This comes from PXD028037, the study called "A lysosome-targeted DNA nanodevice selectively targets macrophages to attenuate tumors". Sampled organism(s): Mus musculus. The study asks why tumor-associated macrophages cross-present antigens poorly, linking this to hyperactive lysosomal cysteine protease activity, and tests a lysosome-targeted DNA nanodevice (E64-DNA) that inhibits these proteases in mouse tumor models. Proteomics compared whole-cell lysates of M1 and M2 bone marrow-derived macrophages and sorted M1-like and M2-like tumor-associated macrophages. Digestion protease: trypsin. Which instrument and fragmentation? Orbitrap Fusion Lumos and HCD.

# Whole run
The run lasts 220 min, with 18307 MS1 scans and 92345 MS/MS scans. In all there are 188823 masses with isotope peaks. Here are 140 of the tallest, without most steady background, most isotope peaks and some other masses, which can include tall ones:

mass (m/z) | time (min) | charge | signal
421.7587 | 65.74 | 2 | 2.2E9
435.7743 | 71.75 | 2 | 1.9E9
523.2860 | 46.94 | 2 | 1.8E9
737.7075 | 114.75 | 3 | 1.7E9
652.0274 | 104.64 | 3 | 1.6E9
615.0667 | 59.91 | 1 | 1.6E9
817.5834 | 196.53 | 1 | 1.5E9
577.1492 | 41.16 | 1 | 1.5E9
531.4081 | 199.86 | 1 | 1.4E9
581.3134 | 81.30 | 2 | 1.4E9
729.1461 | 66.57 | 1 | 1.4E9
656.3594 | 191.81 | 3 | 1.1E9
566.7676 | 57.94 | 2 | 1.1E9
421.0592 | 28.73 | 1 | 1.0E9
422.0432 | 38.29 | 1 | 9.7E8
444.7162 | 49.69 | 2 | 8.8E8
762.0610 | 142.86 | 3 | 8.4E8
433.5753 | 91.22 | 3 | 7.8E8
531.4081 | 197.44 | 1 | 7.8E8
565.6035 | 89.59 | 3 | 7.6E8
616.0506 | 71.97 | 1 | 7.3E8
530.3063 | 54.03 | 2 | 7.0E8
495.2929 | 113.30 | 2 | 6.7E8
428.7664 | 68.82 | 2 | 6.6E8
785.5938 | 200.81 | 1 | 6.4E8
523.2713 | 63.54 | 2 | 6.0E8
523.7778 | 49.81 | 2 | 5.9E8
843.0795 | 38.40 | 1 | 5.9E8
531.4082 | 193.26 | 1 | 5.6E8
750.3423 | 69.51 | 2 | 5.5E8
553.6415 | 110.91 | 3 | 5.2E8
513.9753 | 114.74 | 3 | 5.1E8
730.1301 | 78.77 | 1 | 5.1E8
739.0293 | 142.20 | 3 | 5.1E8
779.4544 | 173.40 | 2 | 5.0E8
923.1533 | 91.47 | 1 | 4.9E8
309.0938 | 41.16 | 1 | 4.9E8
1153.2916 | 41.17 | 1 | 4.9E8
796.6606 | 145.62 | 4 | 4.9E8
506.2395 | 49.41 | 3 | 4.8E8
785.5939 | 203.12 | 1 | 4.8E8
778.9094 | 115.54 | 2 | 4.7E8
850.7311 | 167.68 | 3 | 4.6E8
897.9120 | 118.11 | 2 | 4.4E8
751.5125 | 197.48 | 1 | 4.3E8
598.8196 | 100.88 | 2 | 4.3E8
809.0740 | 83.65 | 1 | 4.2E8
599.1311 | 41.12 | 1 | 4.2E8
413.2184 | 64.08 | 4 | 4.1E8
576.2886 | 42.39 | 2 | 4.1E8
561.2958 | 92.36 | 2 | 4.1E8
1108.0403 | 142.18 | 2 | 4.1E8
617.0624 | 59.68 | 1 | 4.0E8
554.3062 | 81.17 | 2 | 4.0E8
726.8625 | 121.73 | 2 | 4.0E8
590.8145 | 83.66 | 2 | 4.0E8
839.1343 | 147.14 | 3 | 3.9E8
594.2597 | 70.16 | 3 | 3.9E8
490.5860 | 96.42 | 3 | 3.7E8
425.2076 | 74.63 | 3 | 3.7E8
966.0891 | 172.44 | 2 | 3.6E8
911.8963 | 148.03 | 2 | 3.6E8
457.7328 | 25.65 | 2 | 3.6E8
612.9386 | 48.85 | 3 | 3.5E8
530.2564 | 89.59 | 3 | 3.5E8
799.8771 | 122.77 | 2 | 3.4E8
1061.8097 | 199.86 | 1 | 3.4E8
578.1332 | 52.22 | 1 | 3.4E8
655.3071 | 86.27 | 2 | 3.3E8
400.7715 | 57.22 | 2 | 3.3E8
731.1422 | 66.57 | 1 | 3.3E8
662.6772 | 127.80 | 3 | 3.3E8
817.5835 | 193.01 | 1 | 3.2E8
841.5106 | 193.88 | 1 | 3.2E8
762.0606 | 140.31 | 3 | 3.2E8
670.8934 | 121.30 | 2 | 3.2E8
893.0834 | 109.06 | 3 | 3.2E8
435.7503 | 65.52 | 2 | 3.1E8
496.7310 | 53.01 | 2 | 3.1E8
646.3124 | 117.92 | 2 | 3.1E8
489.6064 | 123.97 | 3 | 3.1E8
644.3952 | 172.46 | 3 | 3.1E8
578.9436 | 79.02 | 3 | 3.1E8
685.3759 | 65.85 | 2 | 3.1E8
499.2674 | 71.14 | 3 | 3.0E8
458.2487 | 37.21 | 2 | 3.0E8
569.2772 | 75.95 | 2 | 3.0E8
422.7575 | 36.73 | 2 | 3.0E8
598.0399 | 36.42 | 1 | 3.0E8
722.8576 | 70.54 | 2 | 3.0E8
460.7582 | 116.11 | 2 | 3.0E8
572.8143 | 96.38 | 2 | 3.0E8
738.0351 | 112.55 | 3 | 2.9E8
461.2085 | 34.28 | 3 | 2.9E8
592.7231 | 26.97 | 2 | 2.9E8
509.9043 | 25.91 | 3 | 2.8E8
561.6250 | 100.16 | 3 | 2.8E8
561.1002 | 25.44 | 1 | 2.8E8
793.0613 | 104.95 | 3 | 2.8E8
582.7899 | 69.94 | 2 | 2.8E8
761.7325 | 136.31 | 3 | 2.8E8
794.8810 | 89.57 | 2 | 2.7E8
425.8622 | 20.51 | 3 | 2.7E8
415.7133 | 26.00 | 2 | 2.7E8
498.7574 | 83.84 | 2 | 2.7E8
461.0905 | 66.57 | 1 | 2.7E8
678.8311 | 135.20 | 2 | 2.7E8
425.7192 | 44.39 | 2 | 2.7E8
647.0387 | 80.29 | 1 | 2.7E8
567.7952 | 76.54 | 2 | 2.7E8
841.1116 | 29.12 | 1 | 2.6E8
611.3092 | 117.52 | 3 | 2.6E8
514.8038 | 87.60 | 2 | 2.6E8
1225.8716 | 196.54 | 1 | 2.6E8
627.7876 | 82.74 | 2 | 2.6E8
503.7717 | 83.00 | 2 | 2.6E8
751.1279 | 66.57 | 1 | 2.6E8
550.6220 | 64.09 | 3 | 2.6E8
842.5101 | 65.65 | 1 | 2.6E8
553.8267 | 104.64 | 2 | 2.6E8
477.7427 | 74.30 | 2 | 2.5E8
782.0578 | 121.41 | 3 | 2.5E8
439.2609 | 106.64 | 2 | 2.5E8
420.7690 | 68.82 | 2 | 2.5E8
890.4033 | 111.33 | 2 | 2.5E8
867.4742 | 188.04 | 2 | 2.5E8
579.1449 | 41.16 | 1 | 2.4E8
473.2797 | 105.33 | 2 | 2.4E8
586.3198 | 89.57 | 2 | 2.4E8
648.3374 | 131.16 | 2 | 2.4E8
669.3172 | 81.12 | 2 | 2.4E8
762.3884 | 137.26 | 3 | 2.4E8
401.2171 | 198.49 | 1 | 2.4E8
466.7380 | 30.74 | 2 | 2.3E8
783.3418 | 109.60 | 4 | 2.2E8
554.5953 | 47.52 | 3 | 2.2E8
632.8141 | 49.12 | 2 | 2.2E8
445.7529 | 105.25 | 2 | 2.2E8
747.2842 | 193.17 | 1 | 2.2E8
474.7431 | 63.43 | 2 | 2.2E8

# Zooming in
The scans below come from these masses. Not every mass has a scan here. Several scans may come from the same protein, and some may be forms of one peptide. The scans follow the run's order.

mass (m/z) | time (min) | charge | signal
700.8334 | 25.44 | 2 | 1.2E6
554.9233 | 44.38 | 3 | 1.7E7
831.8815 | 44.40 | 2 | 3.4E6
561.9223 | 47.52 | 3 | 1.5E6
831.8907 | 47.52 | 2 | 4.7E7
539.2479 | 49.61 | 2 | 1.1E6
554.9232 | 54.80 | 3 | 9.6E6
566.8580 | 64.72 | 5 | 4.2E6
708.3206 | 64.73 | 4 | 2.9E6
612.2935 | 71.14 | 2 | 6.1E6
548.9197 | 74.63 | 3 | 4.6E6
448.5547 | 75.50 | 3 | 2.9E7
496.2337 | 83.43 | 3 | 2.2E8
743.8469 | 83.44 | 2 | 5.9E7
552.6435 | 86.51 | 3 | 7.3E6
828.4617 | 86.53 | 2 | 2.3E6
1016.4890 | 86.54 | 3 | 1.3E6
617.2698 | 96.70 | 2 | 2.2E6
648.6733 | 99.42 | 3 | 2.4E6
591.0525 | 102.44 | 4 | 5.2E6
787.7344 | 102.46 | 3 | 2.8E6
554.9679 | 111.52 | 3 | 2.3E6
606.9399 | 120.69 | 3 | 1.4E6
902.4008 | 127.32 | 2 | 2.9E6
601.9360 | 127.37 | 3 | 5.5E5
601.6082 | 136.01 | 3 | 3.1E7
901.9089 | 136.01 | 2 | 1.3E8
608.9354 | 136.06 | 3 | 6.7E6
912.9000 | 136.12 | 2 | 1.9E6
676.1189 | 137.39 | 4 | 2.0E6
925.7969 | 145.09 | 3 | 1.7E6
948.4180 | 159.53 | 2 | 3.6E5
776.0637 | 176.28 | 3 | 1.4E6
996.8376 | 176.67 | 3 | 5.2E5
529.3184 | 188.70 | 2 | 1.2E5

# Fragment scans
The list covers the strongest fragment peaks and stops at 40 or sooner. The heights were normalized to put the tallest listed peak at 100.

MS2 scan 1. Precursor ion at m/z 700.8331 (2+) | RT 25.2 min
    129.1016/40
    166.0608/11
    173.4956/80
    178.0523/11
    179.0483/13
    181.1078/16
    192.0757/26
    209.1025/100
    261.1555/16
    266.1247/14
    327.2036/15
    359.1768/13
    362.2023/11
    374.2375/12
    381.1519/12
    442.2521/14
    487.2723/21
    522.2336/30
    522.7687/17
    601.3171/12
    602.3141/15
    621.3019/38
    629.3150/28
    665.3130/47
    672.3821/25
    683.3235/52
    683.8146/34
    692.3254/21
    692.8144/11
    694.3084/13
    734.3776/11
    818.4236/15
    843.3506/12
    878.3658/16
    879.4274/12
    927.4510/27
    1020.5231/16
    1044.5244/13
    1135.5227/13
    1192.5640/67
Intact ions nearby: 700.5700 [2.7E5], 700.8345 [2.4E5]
Likeliest peptide: AHGDANTIVC(cam)NTK
Reliability: 99%
Alternative assignments: none in contention
Fragment ions:
mz,ion
209.1025,b2+
1192.5640,y11+
665.3130,y12++
129.1016,y1-H2O+
621.3019,y5+
522.2336,y4+
692.3254,parent-NH3++
1020.5231,y9+
181.1078,a2+
266.1247,b3+
879.4274,b9+
381.1519,b4+
362.2023,y3+
734.3776,y6+

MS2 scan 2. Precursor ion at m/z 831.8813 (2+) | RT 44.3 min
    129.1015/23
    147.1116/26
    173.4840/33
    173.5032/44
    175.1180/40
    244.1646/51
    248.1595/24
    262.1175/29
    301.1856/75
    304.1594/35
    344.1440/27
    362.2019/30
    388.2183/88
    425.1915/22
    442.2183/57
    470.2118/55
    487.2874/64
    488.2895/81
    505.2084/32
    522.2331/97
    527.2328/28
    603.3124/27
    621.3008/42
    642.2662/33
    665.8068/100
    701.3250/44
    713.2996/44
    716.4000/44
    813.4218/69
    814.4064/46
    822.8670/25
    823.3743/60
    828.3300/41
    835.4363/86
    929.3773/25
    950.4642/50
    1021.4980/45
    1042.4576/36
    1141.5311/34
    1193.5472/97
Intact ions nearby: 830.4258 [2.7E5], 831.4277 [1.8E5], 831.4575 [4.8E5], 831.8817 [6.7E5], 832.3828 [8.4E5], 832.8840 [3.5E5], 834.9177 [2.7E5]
Relative to scan 1, the neutral mass is about 262.10 Da heavier. Shared peaks include that scan's y3+, y4+ and y5+. Moved by the same mass: scan 1's b9+ to 1141.5311 (b11+ here).
Likeliest peptide: FNAHGDAN(deam)TIVC(cam)NTK
Reliability: 99%
Alternative assignments: none in contention
Fragment ions:
mz,ion
665.8068,y12++
522.2331,y4+
1193.5472,y11+
835.4363,y7+
823.3743,parent-NH3++
442.2183,a4+
470.2118,b4+
950.4642,y8+
1021.4980,y9+
701.3250,y13++
713.2996,b7+
621.3008,y5+
828.3300,b8+
1042.4576,b10+
1141.5311,b11+
642.2662,b6+
505.2084,y4-NH3+
362.2019,y3+
262.1175,b2+
527.2328,b5+
147.1116,y1+
929.3773,b9+
822.8670,parent-H2O++
248.1595,y2+
129.1015,y1-H2O+

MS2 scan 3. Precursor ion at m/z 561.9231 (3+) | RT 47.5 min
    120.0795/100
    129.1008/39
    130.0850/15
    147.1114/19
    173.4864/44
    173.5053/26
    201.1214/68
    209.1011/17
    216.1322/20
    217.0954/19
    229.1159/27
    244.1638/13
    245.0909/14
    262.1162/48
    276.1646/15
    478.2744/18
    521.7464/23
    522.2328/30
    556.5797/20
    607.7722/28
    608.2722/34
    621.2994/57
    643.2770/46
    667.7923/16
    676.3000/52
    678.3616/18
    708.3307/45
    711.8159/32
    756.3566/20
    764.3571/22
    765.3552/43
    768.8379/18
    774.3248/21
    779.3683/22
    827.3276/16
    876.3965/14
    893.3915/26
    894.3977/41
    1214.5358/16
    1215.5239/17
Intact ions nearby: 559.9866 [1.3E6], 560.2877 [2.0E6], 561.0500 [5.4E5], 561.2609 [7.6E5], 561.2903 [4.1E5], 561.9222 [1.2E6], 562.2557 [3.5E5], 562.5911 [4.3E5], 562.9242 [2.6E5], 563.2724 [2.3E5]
Likeliest peptide: unknown

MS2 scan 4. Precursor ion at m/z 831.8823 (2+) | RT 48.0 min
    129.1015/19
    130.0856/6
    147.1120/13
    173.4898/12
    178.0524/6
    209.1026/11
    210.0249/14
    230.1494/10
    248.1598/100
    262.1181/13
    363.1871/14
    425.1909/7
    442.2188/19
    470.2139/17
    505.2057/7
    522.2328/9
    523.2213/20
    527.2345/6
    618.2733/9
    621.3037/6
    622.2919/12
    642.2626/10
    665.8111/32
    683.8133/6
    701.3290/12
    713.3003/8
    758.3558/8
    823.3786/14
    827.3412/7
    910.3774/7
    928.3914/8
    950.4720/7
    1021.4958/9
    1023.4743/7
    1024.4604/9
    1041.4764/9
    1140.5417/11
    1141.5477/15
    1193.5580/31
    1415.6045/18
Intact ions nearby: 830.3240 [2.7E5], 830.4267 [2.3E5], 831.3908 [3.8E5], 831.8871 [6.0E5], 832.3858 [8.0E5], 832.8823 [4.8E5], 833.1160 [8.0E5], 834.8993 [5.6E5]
The same precursor as scan 2, but 4 min later. A modification may sit on another residue here, which would move the fragments between the two sites. The peaks in common include that scan's b7+, y1+, y2+, y8+, y9+, y11+, y12++ and y13++.
Likeliest peptide: FNAHGDANTIVC(cam)N(deam)TK
Reliability: 99%
Alternative assignments: none in contention
Fragment ions:
mz,ion
248.1598,y2+
665.8111,y12++
1193.5580,y11+
523.2213,y4+
129.1015,y1-H2O+
442.2188,a4+
1415.6045,b13+
470.2139,b4+
1141.5477,b11+ M+1
823.3786,parent-NH3++
363.1871,y3+
147.1120,y1+
262.1181,b2+
622.2919,y5+
701.3290,y13++
1140.5417,b11+
209.1026,int(AH)
642.2626,b6+
230.1494,y2-H2O+
1041.4764,b10+
1021.4958,y9+
1024.4604,b10-NH3+
928.3914,b9+
713.3003,b7+
758.3558,y14++
1023.4743,b10-H2O+
910.3774,b9-H2O+
827.3412,b8+
950.4720,y8+
505.2057,y4-H2O+
527.2345,b5+
130.0856,y1-NH3+

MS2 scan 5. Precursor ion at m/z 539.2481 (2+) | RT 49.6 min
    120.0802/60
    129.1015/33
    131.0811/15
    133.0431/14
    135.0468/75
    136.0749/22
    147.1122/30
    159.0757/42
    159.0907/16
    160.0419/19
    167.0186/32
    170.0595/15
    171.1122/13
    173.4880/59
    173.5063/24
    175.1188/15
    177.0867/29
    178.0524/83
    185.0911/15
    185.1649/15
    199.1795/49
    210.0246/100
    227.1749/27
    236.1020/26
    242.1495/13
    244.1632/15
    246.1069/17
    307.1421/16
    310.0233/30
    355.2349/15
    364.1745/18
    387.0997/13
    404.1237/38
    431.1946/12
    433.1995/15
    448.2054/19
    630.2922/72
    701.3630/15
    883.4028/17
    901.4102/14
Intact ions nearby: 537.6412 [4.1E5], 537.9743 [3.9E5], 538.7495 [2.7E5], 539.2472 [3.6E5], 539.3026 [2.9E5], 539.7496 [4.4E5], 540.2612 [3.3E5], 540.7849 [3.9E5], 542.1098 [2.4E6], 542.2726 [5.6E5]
Likeliest peptide: LLQC(cam)DPSSAS
Reliability: 65%
Alternative assignments: none in contention
Fragment ions:
mz,ion
630.2922,b5+
199.1795,a2+
159.0757,y2-H2O+
404.1237,int(QC(cam)D)
177.0867,y2+
227.1749,b2+
448.2054,y5+
246.1069,y3-H2O+
883.4028,b8-H2O+
355.2349,b3+
901.4102,b8+
133.0431,imm(C(cam))

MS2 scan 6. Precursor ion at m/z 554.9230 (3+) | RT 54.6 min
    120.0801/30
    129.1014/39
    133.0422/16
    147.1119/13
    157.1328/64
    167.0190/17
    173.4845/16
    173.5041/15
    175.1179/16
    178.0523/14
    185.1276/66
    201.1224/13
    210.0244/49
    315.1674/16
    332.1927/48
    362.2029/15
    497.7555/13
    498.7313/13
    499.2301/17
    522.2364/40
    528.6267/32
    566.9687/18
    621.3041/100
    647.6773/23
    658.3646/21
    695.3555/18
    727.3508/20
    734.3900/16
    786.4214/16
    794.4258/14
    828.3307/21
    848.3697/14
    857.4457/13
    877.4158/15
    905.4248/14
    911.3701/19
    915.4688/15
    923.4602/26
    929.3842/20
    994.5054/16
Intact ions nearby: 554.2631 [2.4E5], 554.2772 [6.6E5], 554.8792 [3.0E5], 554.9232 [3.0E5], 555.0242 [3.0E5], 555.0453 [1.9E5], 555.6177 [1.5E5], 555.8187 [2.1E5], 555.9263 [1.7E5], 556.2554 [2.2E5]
Likeliest peptide: FN(deam)AHGDANTIVC(cam)NTK
Reliability: 45%
Alternative assignments: FNAHGDAN(deam)TIVC(cam)NTK (confidence 40%)
The peaks do not settle the modification site.
Fragment ions for the first candidate:
mz,ion
621.3041,y5+
522.2364,y4+
129.1014,y1-H2O+
120.0801,imm(F)
828.3307,b8+
929.3842,b9+
911.3701,b9-H2O+
734.3900,y6+
133.0422,imm(C(cam))
362.2029,y3+
147.1119,y1+

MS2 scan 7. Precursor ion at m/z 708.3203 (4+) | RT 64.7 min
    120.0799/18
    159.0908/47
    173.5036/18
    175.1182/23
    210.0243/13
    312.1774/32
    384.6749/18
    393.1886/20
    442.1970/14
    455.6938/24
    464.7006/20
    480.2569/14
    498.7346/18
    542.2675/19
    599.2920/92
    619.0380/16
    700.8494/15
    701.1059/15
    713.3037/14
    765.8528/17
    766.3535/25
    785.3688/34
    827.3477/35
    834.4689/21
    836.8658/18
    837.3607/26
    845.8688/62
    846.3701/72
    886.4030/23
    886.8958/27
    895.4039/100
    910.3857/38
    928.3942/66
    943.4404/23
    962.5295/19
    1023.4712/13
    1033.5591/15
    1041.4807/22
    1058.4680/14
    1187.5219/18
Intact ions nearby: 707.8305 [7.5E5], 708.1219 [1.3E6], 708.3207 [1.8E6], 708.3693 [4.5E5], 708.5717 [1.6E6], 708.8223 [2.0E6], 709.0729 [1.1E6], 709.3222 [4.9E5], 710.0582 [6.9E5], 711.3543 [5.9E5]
Against scan 4, the neutral mass is about 1167.50 Da heavier. The peaks in common include that scan's b7+, b8+, b9+ and b10+.
Likeliest peptide: FNAHGDANTIVC(cam)NTKEDGTWGTEHR
Reliability: 99%
Alternative assignments: none in contention
Fragment ions:
mz,ion
895.4039,y15++
599.2920,y5+
846.3701,y14++ M+1
928.3942,b9+
845.8688,y14++
159.0908,imm(W)
910.3857,b9-H2O+
827.3477,b8+
785.3688,y6+
312.1774,y2+
886.8958,b16++
837.3607,y14-NH3++
766.3535,y13++ M+1
455.6938,b9-H2O++
943.4404,y8+
175.1182,y1+
1041.4807,b10+
464.7006,b9++
393.1886,y6++
542.2675,y4+
384.6749,y6-NH3++
120.0799,imm(F)
1187.5219,y10+
836.8658,y14-H2O++
765.8528,y13++
713.3037,b7+
1058.4680,y9+

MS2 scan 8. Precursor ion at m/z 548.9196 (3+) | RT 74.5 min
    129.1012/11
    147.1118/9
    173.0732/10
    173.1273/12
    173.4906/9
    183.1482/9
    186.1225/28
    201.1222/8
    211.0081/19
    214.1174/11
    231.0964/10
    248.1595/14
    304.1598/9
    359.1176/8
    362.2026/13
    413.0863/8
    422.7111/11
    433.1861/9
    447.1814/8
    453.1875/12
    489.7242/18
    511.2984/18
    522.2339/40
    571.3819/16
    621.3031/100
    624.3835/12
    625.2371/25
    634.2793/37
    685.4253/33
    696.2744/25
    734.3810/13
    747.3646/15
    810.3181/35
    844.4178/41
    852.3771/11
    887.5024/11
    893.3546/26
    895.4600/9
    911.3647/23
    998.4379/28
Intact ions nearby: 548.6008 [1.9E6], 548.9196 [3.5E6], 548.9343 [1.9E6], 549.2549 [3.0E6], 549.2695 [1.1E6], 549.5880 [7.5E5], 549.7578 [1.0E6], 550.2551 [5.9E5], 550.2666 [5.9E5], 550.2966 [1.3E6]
Against scan 2, the neutral mass is about 18.01 Da lighter. Shared peaks include that scan's y1+, y2+, y3+, y4+ and y5+. Moved by the same mass: scan 2's b8+ to 810.3181, b9+ to 911.3647.
Likeliest peptide: FN(-nh3)AHGDANTIVC(cam)NTK
Reliability: 70%
Alternative assignments: none in contention
Fragment ions:
mz,ion
621.3031,y5+
522.2339,y4+
810.3181,b8+
893.3546,b9-H2O+
625.2371,b6+
696.2744,b7+
911.3647,b9+
248.1595,y2+
362.2026,y3+
734.3810,y6+
453.1875,b4+
129.1012,y1-H2O+
147.1118,y1+
447.1814,b9-H2O++

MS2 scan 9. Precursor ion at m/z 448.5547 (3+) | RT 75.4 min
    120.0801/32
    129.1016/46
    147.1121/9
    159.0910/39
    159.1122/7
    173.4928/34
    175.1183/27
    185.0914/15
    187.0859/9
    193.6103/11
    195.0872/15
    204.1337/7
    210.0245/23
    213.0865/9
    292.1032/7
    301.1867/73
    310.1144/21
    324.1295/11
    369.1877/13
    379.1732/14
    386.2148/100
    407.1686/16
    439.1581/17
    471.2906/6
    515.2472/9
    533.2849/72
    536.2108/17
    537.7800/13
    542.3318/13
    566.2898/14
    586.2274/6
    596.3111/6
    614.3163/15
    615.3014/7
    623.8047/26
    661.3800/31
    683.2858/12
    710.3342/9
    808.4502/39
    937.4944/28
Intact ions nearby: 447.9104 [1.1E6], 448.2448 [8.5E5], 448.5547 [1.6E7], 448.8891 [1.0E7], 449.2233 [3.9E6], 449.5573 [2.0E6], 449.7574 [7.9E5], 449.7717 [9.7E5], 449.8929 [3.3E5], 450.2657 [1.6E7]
Likeliest peptide: PDGHEFKFPNR
Reliability: 99%
Alternative assignments: none in contention
Fragment ions:
mz,ion
386.2148,y3+
533.2849,y4+
808.4502,y6+
120.0801,imm(F)
661.3800,y5+
937.4944,y7+
175.1183,y1+
623.8047,y10++
310.1144,int(DGH)
536.2108,b5+
439.1581,int(DGHE)
407.1686,b4+
185.0914,a2+
195.0872,int(GH)
379.1732,a4+
566.2898,y9++
537.7800,y8++
369.1877,y3-NH3+
683.2858,b6+
193.6103,y3++
324.1295,int(GHE)
213.0865,b2+

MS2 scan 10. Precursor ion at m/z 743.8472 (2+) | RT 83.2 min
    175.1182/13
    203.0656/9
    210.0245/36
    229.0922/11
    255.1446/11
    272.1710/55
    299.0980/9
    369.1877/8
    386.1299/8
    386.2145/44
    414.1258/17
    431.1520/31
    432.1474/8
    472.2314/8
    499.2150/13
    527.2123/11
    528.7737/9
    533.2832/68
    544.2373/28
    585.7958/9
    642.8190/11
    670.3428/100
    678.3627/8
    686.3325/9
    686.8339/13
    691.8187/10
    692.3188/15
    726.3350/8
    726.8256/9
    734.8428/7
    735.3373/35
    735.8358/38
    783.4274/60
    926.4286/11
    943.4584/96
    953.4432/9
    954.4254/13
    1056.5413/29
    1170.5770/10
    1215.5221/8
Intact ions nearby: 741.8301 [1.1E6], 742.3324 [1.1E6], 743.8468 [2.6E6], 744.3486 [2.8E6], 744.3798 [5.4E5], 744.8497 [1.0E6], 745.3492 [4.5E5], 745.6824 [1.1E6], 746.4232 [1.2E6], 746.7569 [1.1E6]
Likeliest peptide: DSNNLC(cam)LHFNPR
Reliability: 99%
Alternative assignments: none in contention
Fragment ions:
mz,ion
670.3428,y5+
943.4584,y7+
533.2832,y4+
783.4274,y6+
272.1710,y2+
386.2145,y3+
735.8358,parent-NH3++ M+1
735.3373,parent-NH3++
431.1520,b4+
1056.5413,y8+
544.2373,b5+
414.1258,b4-NH3+
686.8339,y11++ M+1
175.1182,y1+
527.2123,b5-NH3+
642.8190,y10++
255.1446,y2-NH3+
229.0922,int(NN)
926.4286,y7-NH3+
1170.5770,y9+
528.7737,y8++
203.0656,b2+
686.3325,y11++
585.7958,y9++
299.0980,b3-H2O+
369.1877,y3-NH3+
472.2314,y7++
1215.5221,b10+
734.8428,parent-H2O++

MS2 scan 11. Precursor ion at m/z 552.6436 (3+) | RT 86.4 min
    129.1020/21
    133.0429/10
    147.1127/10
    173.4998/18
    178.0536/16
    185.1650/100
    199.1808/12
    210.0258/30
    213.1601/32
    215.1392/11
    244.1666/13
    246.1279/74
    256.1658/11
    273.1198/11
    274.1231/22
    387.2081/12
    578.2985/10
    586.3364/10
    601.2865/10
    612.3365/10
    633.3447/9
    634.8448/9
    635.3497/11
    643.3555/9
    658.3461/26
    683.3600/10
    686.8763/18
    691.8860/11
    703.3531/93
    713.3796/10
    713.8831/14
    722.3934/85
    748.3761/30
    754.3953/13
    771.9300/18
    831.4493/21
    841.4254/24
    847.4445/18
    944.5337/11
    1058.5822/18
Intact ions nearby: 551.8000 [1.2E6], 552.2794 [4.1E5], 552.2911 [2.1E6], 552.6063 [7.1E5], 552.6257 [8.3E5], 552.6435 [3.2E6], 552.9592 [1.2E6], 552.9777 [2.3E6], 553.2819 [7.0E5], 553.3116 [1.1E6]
Likeliest peptide: LVASNLNLKPGEC(cam)LK
Reliability: 99%
Alternative assignments: none in contention
Fragment ions:
mz,ion
185.1650,a2+
703.3531,y6+
722.3934,y13++
246.1279,int(C(cam)L-CO)
213.1601,b2+
274.1231,int(C(cam)L)
831.4493,y7+
686.8763,y12++
1058.5822,y9+
771.9300,y14++
713.8831,y13-NH3++
944.5337,y8+
635.3497,y11-NH3++ M+1
713.3796,y13-H2O++
147.1127,y1+
133.0429,imm(C(cam))
586.3364,y10++
634.8448,y11-NH3++
643.3555,y11++

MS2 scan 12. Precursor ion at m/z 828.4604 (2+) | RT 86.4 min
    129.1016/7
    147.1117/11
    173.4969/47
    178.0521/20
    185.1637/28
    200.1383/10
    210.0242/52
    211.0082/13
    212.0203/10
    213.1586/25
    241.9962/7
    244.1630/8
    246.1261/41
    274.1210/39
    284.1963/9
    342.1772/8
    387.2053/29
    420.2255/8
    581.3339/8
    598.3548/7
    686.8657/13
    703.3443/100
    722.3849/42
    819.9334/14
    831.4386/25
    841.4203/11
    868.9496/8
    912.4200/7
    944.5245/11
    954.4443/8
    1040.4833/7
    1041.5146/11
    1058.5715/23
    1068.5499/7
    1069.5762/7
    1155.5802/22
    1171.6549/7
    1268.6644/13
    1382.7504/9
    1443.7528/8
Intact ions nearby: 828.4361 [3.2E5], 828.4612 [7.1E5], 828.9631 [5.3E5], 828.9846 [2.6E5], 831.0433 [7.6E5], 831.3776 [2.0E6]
The same neutral mass as scan 11, in a different charge state and at about the same time. Shared peaks include that scan's b2+, y1+, y6+, y7+, y8+, y9+, y12++ and y13++.
Likeliest peptide: LVASNLNLKPGEC(cam)LK
Reliability: 99%
Alternative assignments: none in contention
Fragment ions:
mz,ion
703.3443,y6+
722.3849,y13++
246.1261,int(C(cam)L-CO)
274.1210,int(C(cam)L)
185.1637,a2+
831.4386,y7+
213.1586,b2+
1058.5715,y9+
686.8657,y12++
1268.6644,y11-NH3+
147.1117,y1+
944.5245,y8+
284.1963,b3+
1443.7528,y13+
420.2255,y3+
342.1772,int(NLN)
581.3339,b6-NH3+
129.1016,y1-H2O+
1171.6549,y10+
598.3548,b6+

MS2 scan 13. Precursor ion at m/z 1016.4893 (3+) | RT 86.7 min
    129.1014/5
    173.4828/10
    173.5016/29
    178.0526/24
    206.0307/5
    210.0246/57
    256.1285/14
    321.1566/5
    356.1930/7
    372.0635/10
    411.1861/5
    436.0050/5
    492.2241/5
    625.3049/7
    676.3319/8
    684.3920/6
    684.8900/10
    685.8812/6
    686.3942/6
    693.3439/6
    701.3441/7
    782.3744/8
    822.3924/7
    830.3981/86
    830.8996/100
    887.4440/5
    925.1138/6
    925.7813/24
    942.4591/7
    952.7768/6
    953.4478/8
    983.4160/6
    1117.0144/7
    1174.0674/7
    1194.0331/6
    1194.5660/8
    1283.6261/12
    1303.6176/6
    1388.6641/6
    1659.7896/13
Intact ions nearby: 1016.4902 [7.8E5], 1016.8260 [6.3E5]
Likeliest peptide: unknown

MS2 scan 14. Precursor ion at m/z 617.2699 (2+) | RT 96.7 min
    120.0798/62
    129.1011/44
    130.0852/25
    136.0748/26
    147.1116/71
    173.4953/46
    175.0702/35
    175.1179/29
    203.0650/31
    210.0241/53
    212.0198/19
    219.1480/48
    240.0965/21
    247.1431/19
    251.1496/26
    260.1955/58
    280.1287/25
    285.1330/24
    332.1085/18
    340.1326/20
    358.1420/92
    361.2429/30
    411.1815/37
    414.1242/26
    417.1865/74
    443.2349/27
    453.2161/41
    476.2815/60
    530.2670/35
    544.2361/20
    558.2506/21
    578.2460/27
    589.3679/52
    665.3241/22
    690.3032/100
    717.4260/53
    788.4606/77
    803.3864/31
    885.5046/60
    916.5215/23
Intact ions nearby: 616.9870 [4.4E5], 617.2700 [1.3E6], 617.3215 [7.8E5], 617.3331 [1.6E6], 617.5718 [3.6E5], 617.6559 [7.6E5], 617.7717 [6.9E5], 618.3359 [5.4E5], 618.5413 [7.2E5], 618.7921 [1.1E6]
Relative to scan 10, the neutral mass is about 253.15 Da lighter. The peaks in common include that scan's b2+ and b5+. Shifted by that mass: that scan's y4+ to 280.1287 (y2+ here), y5+ to 417.1865 (y3+ here), y6+ to 530.2670 (y4+ here), y7+ to 690.3032 (y5+ here), y8+ to 803.3864 (y6+ here).
Likeliest peptide: DSNNLC(cam)LHFN
Reliability: 99%
Alternative assignments: none in contention
Fragment ions:
mz,ion
690.3032,y5+
417.1865,y3+
120.0798,imm(F)
411.1815,int(C(cam)LH)
175.0702,a2+
530.2670,y4+
203.0650,b2+
803.3864,y6+
414.1242,b4-NH3+
280.1287,y2+
558.2506,int(C(cam)LHF)
544.2361,b5+

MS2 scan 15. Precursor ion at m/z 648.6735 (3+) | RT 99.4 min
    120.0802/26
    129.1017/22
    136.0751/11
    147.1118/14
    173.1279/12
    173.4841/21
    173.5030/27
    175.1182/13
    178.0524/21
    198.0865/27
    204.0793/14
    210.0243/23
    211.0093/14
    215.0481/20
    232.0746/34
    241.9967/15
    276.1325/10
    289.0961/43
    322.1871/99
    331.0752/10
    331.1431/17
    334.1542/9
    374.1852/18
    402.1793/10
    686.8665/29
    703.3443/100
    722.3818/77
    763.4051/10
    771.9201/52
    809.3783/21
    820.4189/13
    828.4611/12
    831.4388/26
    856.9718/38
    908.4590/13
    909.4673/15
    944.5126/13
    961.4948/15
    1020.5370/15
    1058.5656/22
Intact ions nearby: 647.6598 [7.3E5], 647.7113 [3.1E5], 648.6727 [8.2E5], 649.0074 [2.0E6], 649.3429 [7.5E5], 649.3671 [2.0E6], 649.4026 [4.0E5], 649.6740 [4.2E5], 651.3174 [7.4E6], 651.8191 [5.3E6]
Compared with scan 11, the neutral mass is about 288.09 Da heavier. The peaks in common include scan 11's y1+, y6+, y7+, y9+, y12++, y13++ and y14++.
Likeliest peptide: AC(cam)GLVASNLNLKPGEC(cam)LK
Reliability: 99%
Alternative assignments: none in contention
Fragment ions:
mz,ion
703.3443,y6+
722.3818,y13++
771.9201,y14++
289.0961,b3+
856.9718,y16++
232.0746,b2+
686.8665,y12++
831.4388,y7+
1058.5656,y9+
129.1017,y1-H2O+
374.1852,a4+
331.1431,int(C(cam)GL)
204.0793,a2+
147.1118,y1+
828.4611,y15++
402.1793,b4+
763.4051,y14-NH3++

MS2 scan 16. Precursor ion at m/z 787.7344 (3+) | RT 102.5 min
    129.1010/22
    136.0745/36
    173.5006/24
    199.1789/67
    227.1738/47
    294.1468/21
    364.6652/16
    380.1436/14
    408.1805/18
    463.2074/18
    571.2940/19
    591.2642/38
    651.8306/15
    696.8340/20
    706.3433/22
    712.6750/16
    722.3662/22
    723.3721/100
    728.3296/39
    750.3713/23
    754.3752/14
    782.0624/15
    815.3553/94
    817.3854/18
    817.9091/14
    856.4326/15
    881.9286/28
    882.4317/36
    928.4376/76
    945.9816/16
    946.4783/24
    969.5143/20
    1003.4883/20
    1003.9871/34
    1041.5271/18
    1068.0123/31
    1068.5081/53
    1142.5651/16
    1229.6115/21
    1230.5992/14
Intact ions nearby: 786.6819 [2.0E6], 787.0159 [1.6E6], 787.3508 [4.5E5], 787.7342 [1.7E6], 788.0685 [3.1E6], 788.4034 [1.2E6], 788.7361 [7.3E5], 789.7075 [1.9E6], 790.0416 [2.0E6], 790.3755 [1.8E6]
Likeliest peptide: LLEDKEQLYSTILSHQC(cam)QR
Reliability: 99%
Alternative assignments: none in contention
Fragment ions:
mz,ion
815.3553,y6+
928.4376,y7+
199.1789,a2+
1068.5081,y17++ M+1
227.1738,b2+
728.3296,y5+
591.2642,y4+
882.4317,y14++ M+1
136.0745,imm(Y)
1003.9871,y16++ M+1
1068.0123,y17++
881.9286,y14++
946.4783,y15++ M+1
1229.6115,y10+
696.8340,y11++
1003.4883,y16++
969.5143,b8+
408.1805,y6++
1041.5271,y8+
463.2074,y3+
1142.5651,y9+
945.9816,y15++
364.6652,y5++
782.0624,parent-NH3+++
856.4326,b7+
651.8306,b11-H2O++

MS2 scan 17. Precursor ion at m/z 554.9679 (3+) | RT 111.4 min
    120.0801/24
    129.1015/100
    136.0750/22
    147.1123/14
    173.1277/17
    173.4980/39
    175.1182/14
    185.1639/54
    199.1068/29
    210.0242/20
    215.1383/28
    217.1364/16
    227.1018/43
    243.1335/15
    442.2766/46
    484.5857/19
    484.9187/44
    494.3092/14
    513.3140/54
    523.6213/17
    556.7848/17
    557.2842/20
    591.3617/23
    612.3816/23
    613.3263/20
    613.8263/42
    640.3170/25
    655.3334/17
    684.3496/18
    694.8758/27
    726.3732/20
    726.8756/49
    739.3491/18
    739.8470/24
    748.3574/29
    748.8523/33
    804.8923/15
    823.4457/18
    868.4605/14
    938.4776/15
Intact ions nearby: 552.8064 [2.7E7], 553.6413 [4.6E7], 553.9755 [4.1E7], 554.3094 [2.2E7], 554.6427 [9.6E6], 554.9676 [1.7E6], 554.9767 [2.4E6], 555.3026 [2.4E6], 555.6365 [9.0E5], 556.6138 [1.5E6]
Likeliest peptide: unassigned

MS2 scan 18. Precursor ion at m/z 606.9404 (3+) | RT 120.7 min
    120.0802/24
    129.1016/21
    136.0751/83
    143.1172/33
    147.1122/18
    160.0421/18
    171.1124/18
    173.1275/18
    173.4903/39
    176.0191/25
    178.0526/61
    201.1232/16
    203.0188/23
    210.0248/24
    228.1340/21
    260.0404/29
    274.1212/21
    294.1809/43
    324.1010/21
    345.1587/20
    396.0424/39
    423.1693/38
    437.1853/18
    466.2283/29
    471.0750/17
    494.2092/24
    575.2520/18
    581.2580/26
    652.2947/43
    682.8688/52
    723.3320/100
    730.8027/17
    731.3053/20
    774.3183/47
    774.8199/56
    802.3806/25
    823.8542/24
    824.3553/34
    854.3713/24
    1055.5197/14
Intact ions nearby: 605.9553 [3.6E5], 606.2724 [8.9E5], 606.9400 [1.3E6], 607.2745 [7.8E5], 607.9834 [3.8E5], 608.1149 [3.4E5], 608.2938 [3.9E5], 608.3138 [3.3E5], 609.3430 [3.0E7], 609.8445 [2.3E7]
Likeliest peptide: LNM(ox)EAINYMAADGDFK
Reliability: 99%
Alternative assignments: none in contention
Fragment ions:
mz,ion
723.3320,y7+
136.0751,imm(Y)
294.1809,y2+
652.2947,y6+
466.2283,y4+
581.2580,y5+
802.3806,b7+
120.0802,imm(F)
854.3713,y8+
228.1340,b2+
274.1212,int(MAA)
129.1016,y1-H2O+
437.1853,int(YMAA)
575.2520,b5+
147.1122,y1+

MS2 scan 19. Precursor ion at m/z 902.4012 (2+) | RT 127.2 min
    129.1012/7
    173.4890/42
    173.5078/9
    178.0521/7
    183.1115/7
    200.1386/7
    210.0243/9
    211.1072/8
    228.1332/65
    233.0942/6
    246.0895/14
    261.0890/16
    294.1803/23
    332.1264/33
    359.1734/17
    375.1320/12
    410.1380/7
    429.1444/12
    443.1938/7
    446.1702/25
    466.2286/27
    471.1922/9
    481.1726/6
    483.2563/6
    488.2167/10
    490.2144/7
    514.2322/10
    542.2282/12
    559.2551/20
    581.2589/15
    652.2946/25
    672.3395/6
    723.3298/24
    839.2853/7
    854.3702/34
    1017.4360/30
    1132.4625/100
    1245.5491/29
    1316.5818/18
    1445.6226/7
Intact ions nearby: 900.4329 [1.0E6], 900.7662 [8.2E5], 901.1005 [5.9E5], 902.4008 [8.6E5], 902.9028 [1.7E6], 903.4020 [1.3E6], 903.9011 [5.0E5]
Against scan 18, this peptide measures about 15.01 Da lighter. Shared peaks include that scan's b2+, y2+, y4+, y5+, y6+, y7+ and y8+.
Likeliest peptide: LNMEAIN(deam)YMAADGDFK
Reliability: 99%
Alternative assignments: none in contention
Fragment ions:
mz,ion
1132.4625,y10+
228.1332,b2+
854.3702,y8+
332.1264,int(MEA)
1017.4360,y9+
1245.5491,y11+
466.2286,y4+
652.2946,y6+
446.1702,int(NMEA)
723.3298,y7+
294.1803,y2+
559.2551,b5+
1316.5818,y12+
359.1734,b3+
261.0890,int(ME)
581.2589,y5+
246.0895,int(NM)
542.2282,b5-NH3+
375.1320,int(NME)
488.2167,b4+
471.1922,b4-NH3+
211.1072,b2-NH3+
200.1386,a2+
129.1012,y1-H2O+
410.1380,int(N(deam)YM)
1445.6226,y13+
233.0942,int(ME-CO)
481.1726,int(N(deam)YMA)
672.3395,b6+

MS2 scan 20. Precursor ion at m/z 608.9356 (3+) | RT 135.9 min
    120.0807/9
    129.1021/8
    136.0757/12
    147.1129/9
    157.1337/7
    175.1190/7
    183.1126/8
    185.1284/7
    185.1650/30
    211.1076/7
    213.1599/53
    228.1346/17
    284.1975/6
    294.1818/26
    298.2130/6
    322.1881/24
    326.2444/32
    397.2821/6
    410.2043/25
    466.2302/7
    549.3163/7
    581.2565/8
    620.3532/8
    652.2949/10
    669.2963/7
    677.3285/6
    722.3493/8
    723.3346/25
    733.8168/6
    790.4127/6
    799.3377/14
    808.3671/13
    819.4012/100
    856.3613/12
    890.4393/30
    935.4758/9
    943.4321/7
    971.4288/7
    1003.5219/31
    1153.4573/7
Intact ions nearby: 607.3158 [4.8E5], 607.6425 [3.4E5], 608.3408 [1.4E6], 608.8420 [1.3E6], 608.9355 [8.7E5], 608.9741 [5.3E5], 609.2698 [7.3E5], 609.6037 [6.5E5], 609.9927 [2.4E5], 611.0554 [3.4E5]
Likeliest peptide: none found

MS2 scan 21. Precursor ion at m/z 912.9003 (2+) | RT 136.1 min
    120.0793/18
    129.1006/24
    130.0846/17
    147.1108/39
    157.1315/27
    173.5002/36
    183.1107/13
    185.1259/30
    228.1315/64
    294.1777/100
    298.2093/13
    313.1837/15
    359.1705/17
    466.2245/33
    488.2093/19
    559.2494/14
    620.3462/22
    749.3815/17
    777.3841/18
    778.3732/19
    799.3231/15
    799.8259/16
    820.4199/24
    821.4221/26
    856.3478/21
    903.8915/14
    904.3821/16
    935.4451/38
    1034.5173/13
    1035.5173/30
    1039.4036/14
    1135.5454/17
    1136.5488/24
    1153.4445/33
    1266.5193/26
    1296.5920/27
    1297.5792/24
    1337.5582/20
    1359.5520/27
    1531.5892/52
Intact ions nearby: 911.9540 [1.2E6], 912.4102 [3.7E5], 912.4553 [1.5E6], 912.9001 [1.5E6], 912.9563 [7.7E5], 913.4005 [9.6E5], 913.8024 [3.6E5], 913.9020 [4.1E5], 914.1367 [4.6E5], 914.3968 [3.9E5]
Relative to scan 18, the neutral mass is about 5.99 Da heavier. The peaks in common include scan 18's b2+, y1+, y2+ and y4+.
Likeliest peptide: LNMEAINYMAADGDFK with a sodium ion in place of a proton (+21.982 Da) (unlocalised)
Reliability: 90%
Alternative assignments: none in contention
Fragment ions:
mz,ion
294.1777,y2+
228.1315,b2+
1531.5892,b14+
147.1108,y1+
466.2245,y4+
1153.4445,y10+
185.1259,int(AI)
1359.5520,b12+
157.1315,int(AI-CO)
1266.5193,y11+
129.1006,y1-H2O+
856.3478,y15++
1337.5582,y12+
488.2093,b4+
120.0793,imm(F)
359.1705,b3+
130.0846,y1-NH3+
799.8259,y14++ M+1
904.3821,parent-NH3++
799.3231,y14++
903.8915,parent-H2O++
559.2494,b5+
1039.4036,y9+

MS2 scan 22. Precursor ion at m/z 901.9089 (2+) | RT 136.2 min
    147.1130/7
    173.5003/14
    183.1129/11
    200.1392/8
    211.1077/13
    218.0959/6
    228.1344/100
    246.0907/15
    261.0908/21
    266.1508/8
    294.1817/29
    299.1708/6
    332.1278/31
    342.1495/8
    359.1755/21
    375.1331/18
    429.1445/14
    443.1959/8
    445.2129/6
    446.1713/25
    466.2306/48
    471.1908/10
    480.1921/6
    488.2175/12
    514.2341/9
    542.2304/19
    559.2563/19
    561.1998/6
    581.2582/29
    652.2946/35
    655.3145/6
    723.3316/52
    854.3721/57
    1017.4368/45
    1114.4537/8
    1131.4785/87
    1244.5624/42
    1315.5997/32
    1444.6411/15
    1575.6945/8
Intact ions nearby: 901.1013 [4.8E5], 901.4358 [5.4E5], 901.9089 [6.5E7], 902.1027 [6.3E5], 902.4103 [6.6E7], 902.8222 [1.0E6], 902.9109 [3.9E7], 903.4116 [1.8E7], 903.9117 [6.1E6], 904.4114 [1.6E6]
Compared with scan 19, this peptide measures about 0.98 Da lighter. Recurring here: scan 19's b5+, y2+, y4+, y5+, y6+, y7+, y8+ and y9+. Moved by the same mass: that scan's y10+ to 1131.4785, y11+ to 1244.5624, y12+ to 1315.5997, y13+ to 1444.6411.
Likeliest peptide: LNMEAINYMAADGDFK
Reliability: 99%
Alternative assignments: none in contention
Fragment ions:
mz,ion
228.1344,b2+
1131.4785,y10+
854.3721,y8+
723.3316,y7+
466.2306,y4+
1017.4368,y9+
1244.5624,y11+
652.2946,y6+
1315.5997,y12+
332.1278,int(MEA)
294.1817,y2+
581.2582,y5+
446.1713,int(NMEA)
261.0908,int(ME)
359.1755,b3+
559.2563,b5+
542.2304,b5-NH3+
375.1331,int(NME)
1444.6411,y13+
246.0907,int(NM)
211.1077,b2-NH3+
488.2175,b4+
471.1908,b4-NH3+
1575.6945,y14+
200.1392,a2+
342.1495,b3-NH3+
1114.4537,y10-NH3+
147.1130,y1+
299.1708,int(AIN)
480.1921,int(NYMA)
218.0959,int(NM-CO)
445.2129,int(MEAI)
655.3145,b6-NH3+

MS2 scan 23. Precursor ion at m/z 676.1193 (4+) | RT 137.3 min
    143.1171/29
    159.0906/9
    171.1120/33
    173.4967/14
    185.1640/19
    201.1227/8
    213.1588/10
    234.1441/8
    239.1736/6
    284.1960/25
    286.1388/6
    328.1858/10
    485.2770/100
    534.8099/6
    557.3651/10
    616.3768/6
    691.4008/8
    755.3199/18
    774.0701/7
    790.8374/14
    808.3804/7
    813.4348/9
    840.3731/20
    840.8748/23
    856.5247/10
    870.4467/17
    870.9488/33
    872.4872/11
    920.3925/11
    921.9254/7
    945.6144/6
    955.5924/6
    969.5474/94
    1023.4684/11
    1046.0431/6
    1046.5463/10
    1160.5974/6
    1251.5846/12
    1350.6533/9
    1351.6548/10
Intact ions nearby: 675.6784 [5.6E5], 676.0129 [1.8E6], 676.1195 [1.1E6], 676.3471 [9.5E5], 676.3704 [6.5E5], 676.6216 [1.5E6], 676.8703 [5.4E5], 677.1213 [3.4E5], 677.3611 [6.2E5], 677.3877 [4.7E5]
Likeliest peptide: AVLVDLN(deam)GTLHIEDAAVPGAQEALKR
Reliability: 75%
Alternative assignments: none in contention
Fragment ions:
mz,ion
485.2770,y9++
969.5474,y9+
171.1120,b2+
143.1171,a2+
284.1960,b3+
185.1640,int(VL-CO)
872.4872,y8+
328.1858,int(LVD)
213.1588,int(VL)
1046.5463,y20++ M+1
616.3768,y5+
534.8099,y10++
1046.0431,y20++
286.1388,int(LN(deam)G)

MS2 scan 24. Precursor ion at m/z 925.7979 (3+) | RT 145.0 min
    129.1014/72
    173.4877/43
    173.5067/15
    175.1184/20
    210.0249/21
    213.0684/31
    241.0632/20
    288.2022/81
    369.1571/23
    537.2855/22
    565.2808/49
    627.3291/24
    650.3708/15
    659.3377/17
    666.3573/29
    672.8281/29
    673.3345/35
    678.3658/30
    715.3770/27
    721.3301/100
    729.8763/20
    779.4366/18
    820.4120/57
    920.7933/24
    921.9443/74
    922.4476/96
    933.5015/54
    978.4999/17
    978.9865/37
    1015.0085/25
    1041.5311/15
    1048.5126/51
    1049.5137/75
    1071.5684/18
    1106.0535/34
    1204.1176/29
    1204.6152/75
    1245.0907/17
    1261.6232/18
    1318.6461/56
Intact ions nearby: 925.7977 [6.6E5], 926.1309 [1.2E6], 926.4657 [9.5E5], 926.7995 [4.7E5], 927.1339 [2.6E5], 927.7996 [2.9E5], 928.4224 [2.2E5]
Likeliest peptide: C(pyrocam)PKPVIAAIHGGC(cam)IGGGVDLVSAC(cam)DIR
Reliability: 75%
Alternative assignments: none in contention
Fragment ions:
mz,ion
721.3301,y6+
922.4476,b19++ M+1
288.2022,y2+
1204.6152,y11+
1049.5137,y21++
921.9443,b19++
820.4120,y7+
1318.6461,y13+
1048.5126,y9+
565.2808,b5+
673.3345,b13++ M+1
1106.0535,y22++
213.0684,a2+
678.3658,b6+
672.8281,b13++
1204.1176,y24++
369.1571,b3+
537.2855,a5+
175.1184,y1+
241.0632,b2+
1261.6232,y12+
978.4999,b20++
650.3708,a6+

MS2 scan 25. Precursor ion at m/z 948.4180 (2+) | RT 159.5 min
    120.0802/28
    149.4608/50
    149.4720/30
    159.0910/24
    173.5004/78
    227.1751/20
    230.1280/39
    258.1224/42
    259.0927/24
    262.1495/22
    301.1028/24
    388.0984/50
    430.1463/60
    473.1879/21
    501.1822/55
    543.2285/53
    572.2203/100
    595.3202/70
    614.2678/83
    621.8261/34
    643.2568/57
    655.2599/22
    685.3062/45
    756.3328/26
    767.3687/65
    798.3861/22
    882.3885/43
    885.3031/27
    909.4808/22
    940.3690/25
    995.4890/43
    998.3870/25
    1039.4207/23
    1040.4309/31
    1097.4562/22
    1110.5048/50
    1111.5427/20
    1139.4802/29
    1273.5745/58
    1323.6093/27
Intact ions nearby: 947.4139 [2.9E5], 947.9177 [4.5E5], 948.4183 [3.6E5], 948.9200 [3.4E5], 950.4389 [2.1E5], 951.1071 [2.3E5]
Likeliest peptide: WAFSMYDLDGN(deam)GYISR
Reliability: 98%
Alternative assignments: none in contention
Fragment ions:
mz,ion
595.3202,y5+
767.3687,y7+
1273.5745,y11+
1110.5048,y10+
995.4890,y9+
882.3885,y8+
258.1224,b2+
230.1280,a2+
120.0802,imm(F)
159.0910,imm(W)
262.1495,y2+

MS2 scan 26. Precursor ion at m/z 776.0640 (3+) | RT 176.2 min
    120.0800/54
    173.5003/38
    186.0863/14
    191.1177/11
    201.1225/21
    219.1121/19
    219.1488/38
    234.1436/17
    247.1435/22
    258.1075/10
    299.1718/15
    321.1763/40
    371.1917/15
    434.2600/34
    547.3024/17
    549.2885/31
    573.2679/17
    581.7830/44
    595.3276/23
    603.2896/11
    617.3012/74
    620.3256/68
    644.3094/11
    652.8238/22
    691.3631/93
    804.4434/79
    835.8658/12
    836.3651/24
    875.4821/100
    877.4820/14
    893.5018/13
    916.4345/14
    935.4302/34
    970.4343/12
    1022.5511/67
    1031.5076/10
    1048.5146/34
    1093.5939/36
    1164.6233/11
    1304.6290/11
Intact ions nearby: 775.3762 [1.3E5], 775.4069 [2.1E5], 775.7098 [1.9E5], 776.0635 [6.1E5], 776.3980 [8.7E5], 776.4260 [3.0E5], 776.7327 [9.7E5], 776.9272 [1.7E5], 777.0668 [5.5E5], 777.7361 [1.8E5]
Likeliest peptide: VFQDKDAMLNAAFALAADISSK
Reliability: 99%
Alternative assignments: none in contention
Fragment ions:
mz,ion
875.4821,y9+
691.3631,y7+
804.4434,y8+
617.3012,b11++
620.3256,y6+
1022.5511,y10+
120.0800,imm(F)
581.7830,b10++
321.1763,y3+
219.1488,a2+
1093.5939,y11+
1048.5146,b9+
434.2600,y4+
935.4302,b8+
549.2885,y5+
247.1435,b2+
652.8238,b12++
201.1225,int(IS)
219.1121,int(AF)
547.3024,y11++
573.2679,b10-NH3++
234.1436,y2+
299.1718,int(LNA)
371.1917,int(LAAD)
186.0863,int(NA)
1164.6233,y12+
603.2896,y6-NH3+
1304.6290,b12+
191.1177,int(AF-CO)
644.3094,b12-NH3++
258.1075,int(AAD)
1031.5076,y20-H2O++

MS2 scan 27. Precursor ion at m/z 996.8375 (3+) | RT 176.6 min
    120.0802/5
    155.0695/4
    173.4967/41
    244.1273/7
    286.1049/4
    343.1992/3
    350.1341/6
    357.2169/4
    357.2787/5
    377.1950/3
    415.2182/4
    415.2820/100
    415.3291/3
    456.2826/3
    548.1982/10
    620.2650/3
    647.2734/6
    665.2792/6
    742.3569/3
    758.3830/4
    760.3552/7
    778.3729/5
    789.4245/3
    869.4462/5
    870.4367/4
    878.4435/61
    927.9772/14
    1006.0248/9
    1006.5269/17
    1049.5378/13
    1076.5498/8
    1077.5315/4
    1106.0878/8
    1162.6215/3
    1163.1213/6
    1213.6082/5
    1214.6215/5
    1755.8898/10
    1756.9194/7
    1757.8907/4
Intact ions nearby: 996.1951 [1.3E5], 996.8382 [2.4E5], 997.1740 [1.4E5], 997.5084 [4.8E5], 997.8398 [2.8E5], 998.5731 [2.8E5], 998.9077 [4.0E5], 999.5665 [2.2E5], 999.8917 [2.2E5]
Likeliest peptide: ESSFDVILSGVVPGSTSLHSAEVLAEMAR
Reliability: 90%
Alternative assignments: none in contention
Fragment ions:
mz,ion
878.4435,y17++
1006.5269,y20++ M+1
927.9772,y18++
1049.5378,y21++
1755.8898,y17+
548.1982,b5-H2O+
1006.0248,y20++
1106.0878,y22++
1076.5498,y10+
760.3552,b7-H2O+
665.2792,b6+
647.2734,b6-H2O+
1163.1213,y23++ M+1
350.1341,int(SFD)
1214.6215,y11+ M+1
869.4462,y17-H2O++
778.3729,b7+
1213.6082,y11+
120.0802,imm(F)
286.1049,b3-H2O+
357.2169,int(LSGV)
1757.8907,b18-H2O+
377.1950,y3+
1162.6215,y23++
789.4245,y7+
343.1992,int(SGVV)

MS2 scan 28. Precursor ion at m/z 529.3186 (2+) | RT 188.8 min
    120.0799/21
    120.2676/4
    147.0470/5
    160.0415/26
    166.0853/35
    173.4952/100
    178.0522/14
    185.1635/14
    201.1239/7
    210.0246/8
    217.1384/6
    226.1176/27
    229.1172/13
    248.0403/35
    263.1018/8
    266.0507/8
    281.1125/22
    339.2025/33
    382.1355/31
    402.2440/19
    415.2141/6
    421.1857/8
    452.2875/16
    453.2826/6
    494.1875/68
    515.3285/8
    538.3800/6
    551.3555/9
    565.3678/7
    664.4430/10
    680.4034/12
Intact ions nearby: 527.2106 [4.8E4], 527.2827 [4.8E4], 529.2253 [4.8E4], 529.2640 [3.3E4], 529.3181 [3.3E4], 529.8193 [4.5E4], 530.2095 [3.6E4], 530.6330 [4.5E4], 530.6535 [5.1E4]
Likeliest peptide: VLPQLLLDF
Reliability: 98%
Alternative assignments: none in contention
Fragment ions:
mz,ion
166.0853,y1+
339.2025,int(LPQ)
281.1125,y2+
120.0799,imm(F)
452.2875,int(LPQL)
185.1635,a2+
664.4430,b6+
551.3555,b5+
263.1018,y2-H2O+
565.3678,int(PQLLL)

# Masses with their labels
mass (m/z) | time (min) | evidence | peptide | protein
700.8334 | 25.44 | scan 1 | AHGDANTIVC(cam)NTK | Lgals1
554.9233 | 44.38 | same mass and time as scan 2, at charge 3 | FNAHGDAN(deam)TIVC(cam)NTK | Lgals1
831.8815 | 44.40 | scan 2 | FNAHGDAN(deam)TIVC(cam)NTK | Lgals1
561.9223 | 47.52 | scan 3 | unknown | -
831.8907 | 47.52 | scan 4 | FNAHGDANTIVC(cam)N(deam)TK | Lgals1
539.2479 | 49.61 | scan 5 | LLQC(cam)DPSSAS (uncertain) | Hpcal1 (or a close relative), if the peptide is right
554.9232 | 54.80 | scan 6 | FN(deam)AHGDANTIVC(cam)NTK (site uncertain) | Lgals1
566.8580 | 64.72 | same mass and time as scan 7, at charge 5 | FNAHGDANTIVC(cam)NTKEDGTWGTEHR | Lgals1
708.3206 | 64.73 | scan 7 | FNAHGDANTIVC(cam)NTKEDGTWGTEHR | Lgals1
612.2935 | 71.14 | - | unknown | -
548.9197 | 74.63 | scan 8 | FN(-nh3)AHGDANTIVC(cam)NTK (uncertain) | Lgals1, if the peptide is right
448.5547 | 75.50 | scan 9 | PDGHEFKFPNR | Lgals1
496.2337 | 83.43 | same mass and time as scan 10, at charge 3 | DSNNLC(cam)LHFNPR | Lgals1
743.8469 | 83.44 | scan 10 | DSNNLC(cam)LHFNPR | Lgals1
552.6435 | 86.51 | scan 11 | LVASNLNLKPGEC(cam)LK | Lgals1
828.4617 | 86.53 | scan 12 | LVASNLNLKPGEC(cam)LK | Lgals1
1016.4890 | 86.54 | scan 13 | unknown | -
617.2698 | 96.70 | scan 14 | DSNNLC(cam)LHFN | Lgals1
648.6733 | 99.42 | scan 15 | AC(cam)GLVASNLNLKPGEC(cam)LK | Lgals1
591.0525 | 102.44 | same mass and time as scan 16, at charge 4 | LLEDKEQLYSTILSHQC(cam)QR | Gpsm3
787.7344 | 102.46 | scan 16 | LLEDKEQLYSTILSHQC(cam)QR | Gpsm3
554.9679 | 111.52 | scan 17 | unknown | -
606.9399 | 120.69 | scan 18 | LNM(ox)EAINYMAADGDFK | Lgals1
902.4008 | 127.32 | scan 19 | LNMEAIN(deam)YMAADGDFK | Lgals1
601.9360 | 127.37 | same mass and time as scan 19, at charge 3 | LNMEAIN(deam)YMAADGDFK | Lgals1
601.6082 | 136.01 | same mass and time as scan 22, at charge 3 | LNMEAINYMAADGDFK | Lgals1
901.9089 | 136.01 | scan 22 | LNMEAINYMAADGDFK | Lgals1
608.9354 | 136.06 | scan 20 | unknown | -
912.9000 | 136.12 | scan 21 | LNMEAINYMAADGDFK with a sodium ion in place of a proton (+21.982 Da) (unlocalised) | Lgals1
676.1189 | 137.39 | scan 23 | AVLVDLN(deam)GTLHIEDAAVPGAQEALKR (uncertain) | Hdhd2, if the peptide is right
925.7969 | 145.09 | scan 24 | C(pyrocam)PKPVIAAIHGGC(cam)IGGGVDLVSAC(cam)DIR (uncertain) | Ech1, if the peptide is right
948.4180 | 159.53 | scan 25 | WAFSMYDLDGN(deam)GYISR | Hpcal1 (or a close relative)
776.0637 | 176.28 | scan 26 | VFQDKDAMLNAAFALAADISSK | Ech1
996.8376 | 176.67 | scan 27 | ESSFDVILSGVVPGSTSLHSAEVLAEMAR | Ciapin1
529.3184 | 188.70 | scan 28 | VLPQLLLDF | Cenpx

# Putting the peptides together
- Scans 1, 2, 4, 6, 7, 9, 10, 11, 12, 14, 15, 18, 19, 21 and 22: 9 peptides of Galectin-1 (Lgals1, P16045). These scans cover residues 2-19, 38-74 and 102-128 of its 135 residues. Scan 8 may belong here too.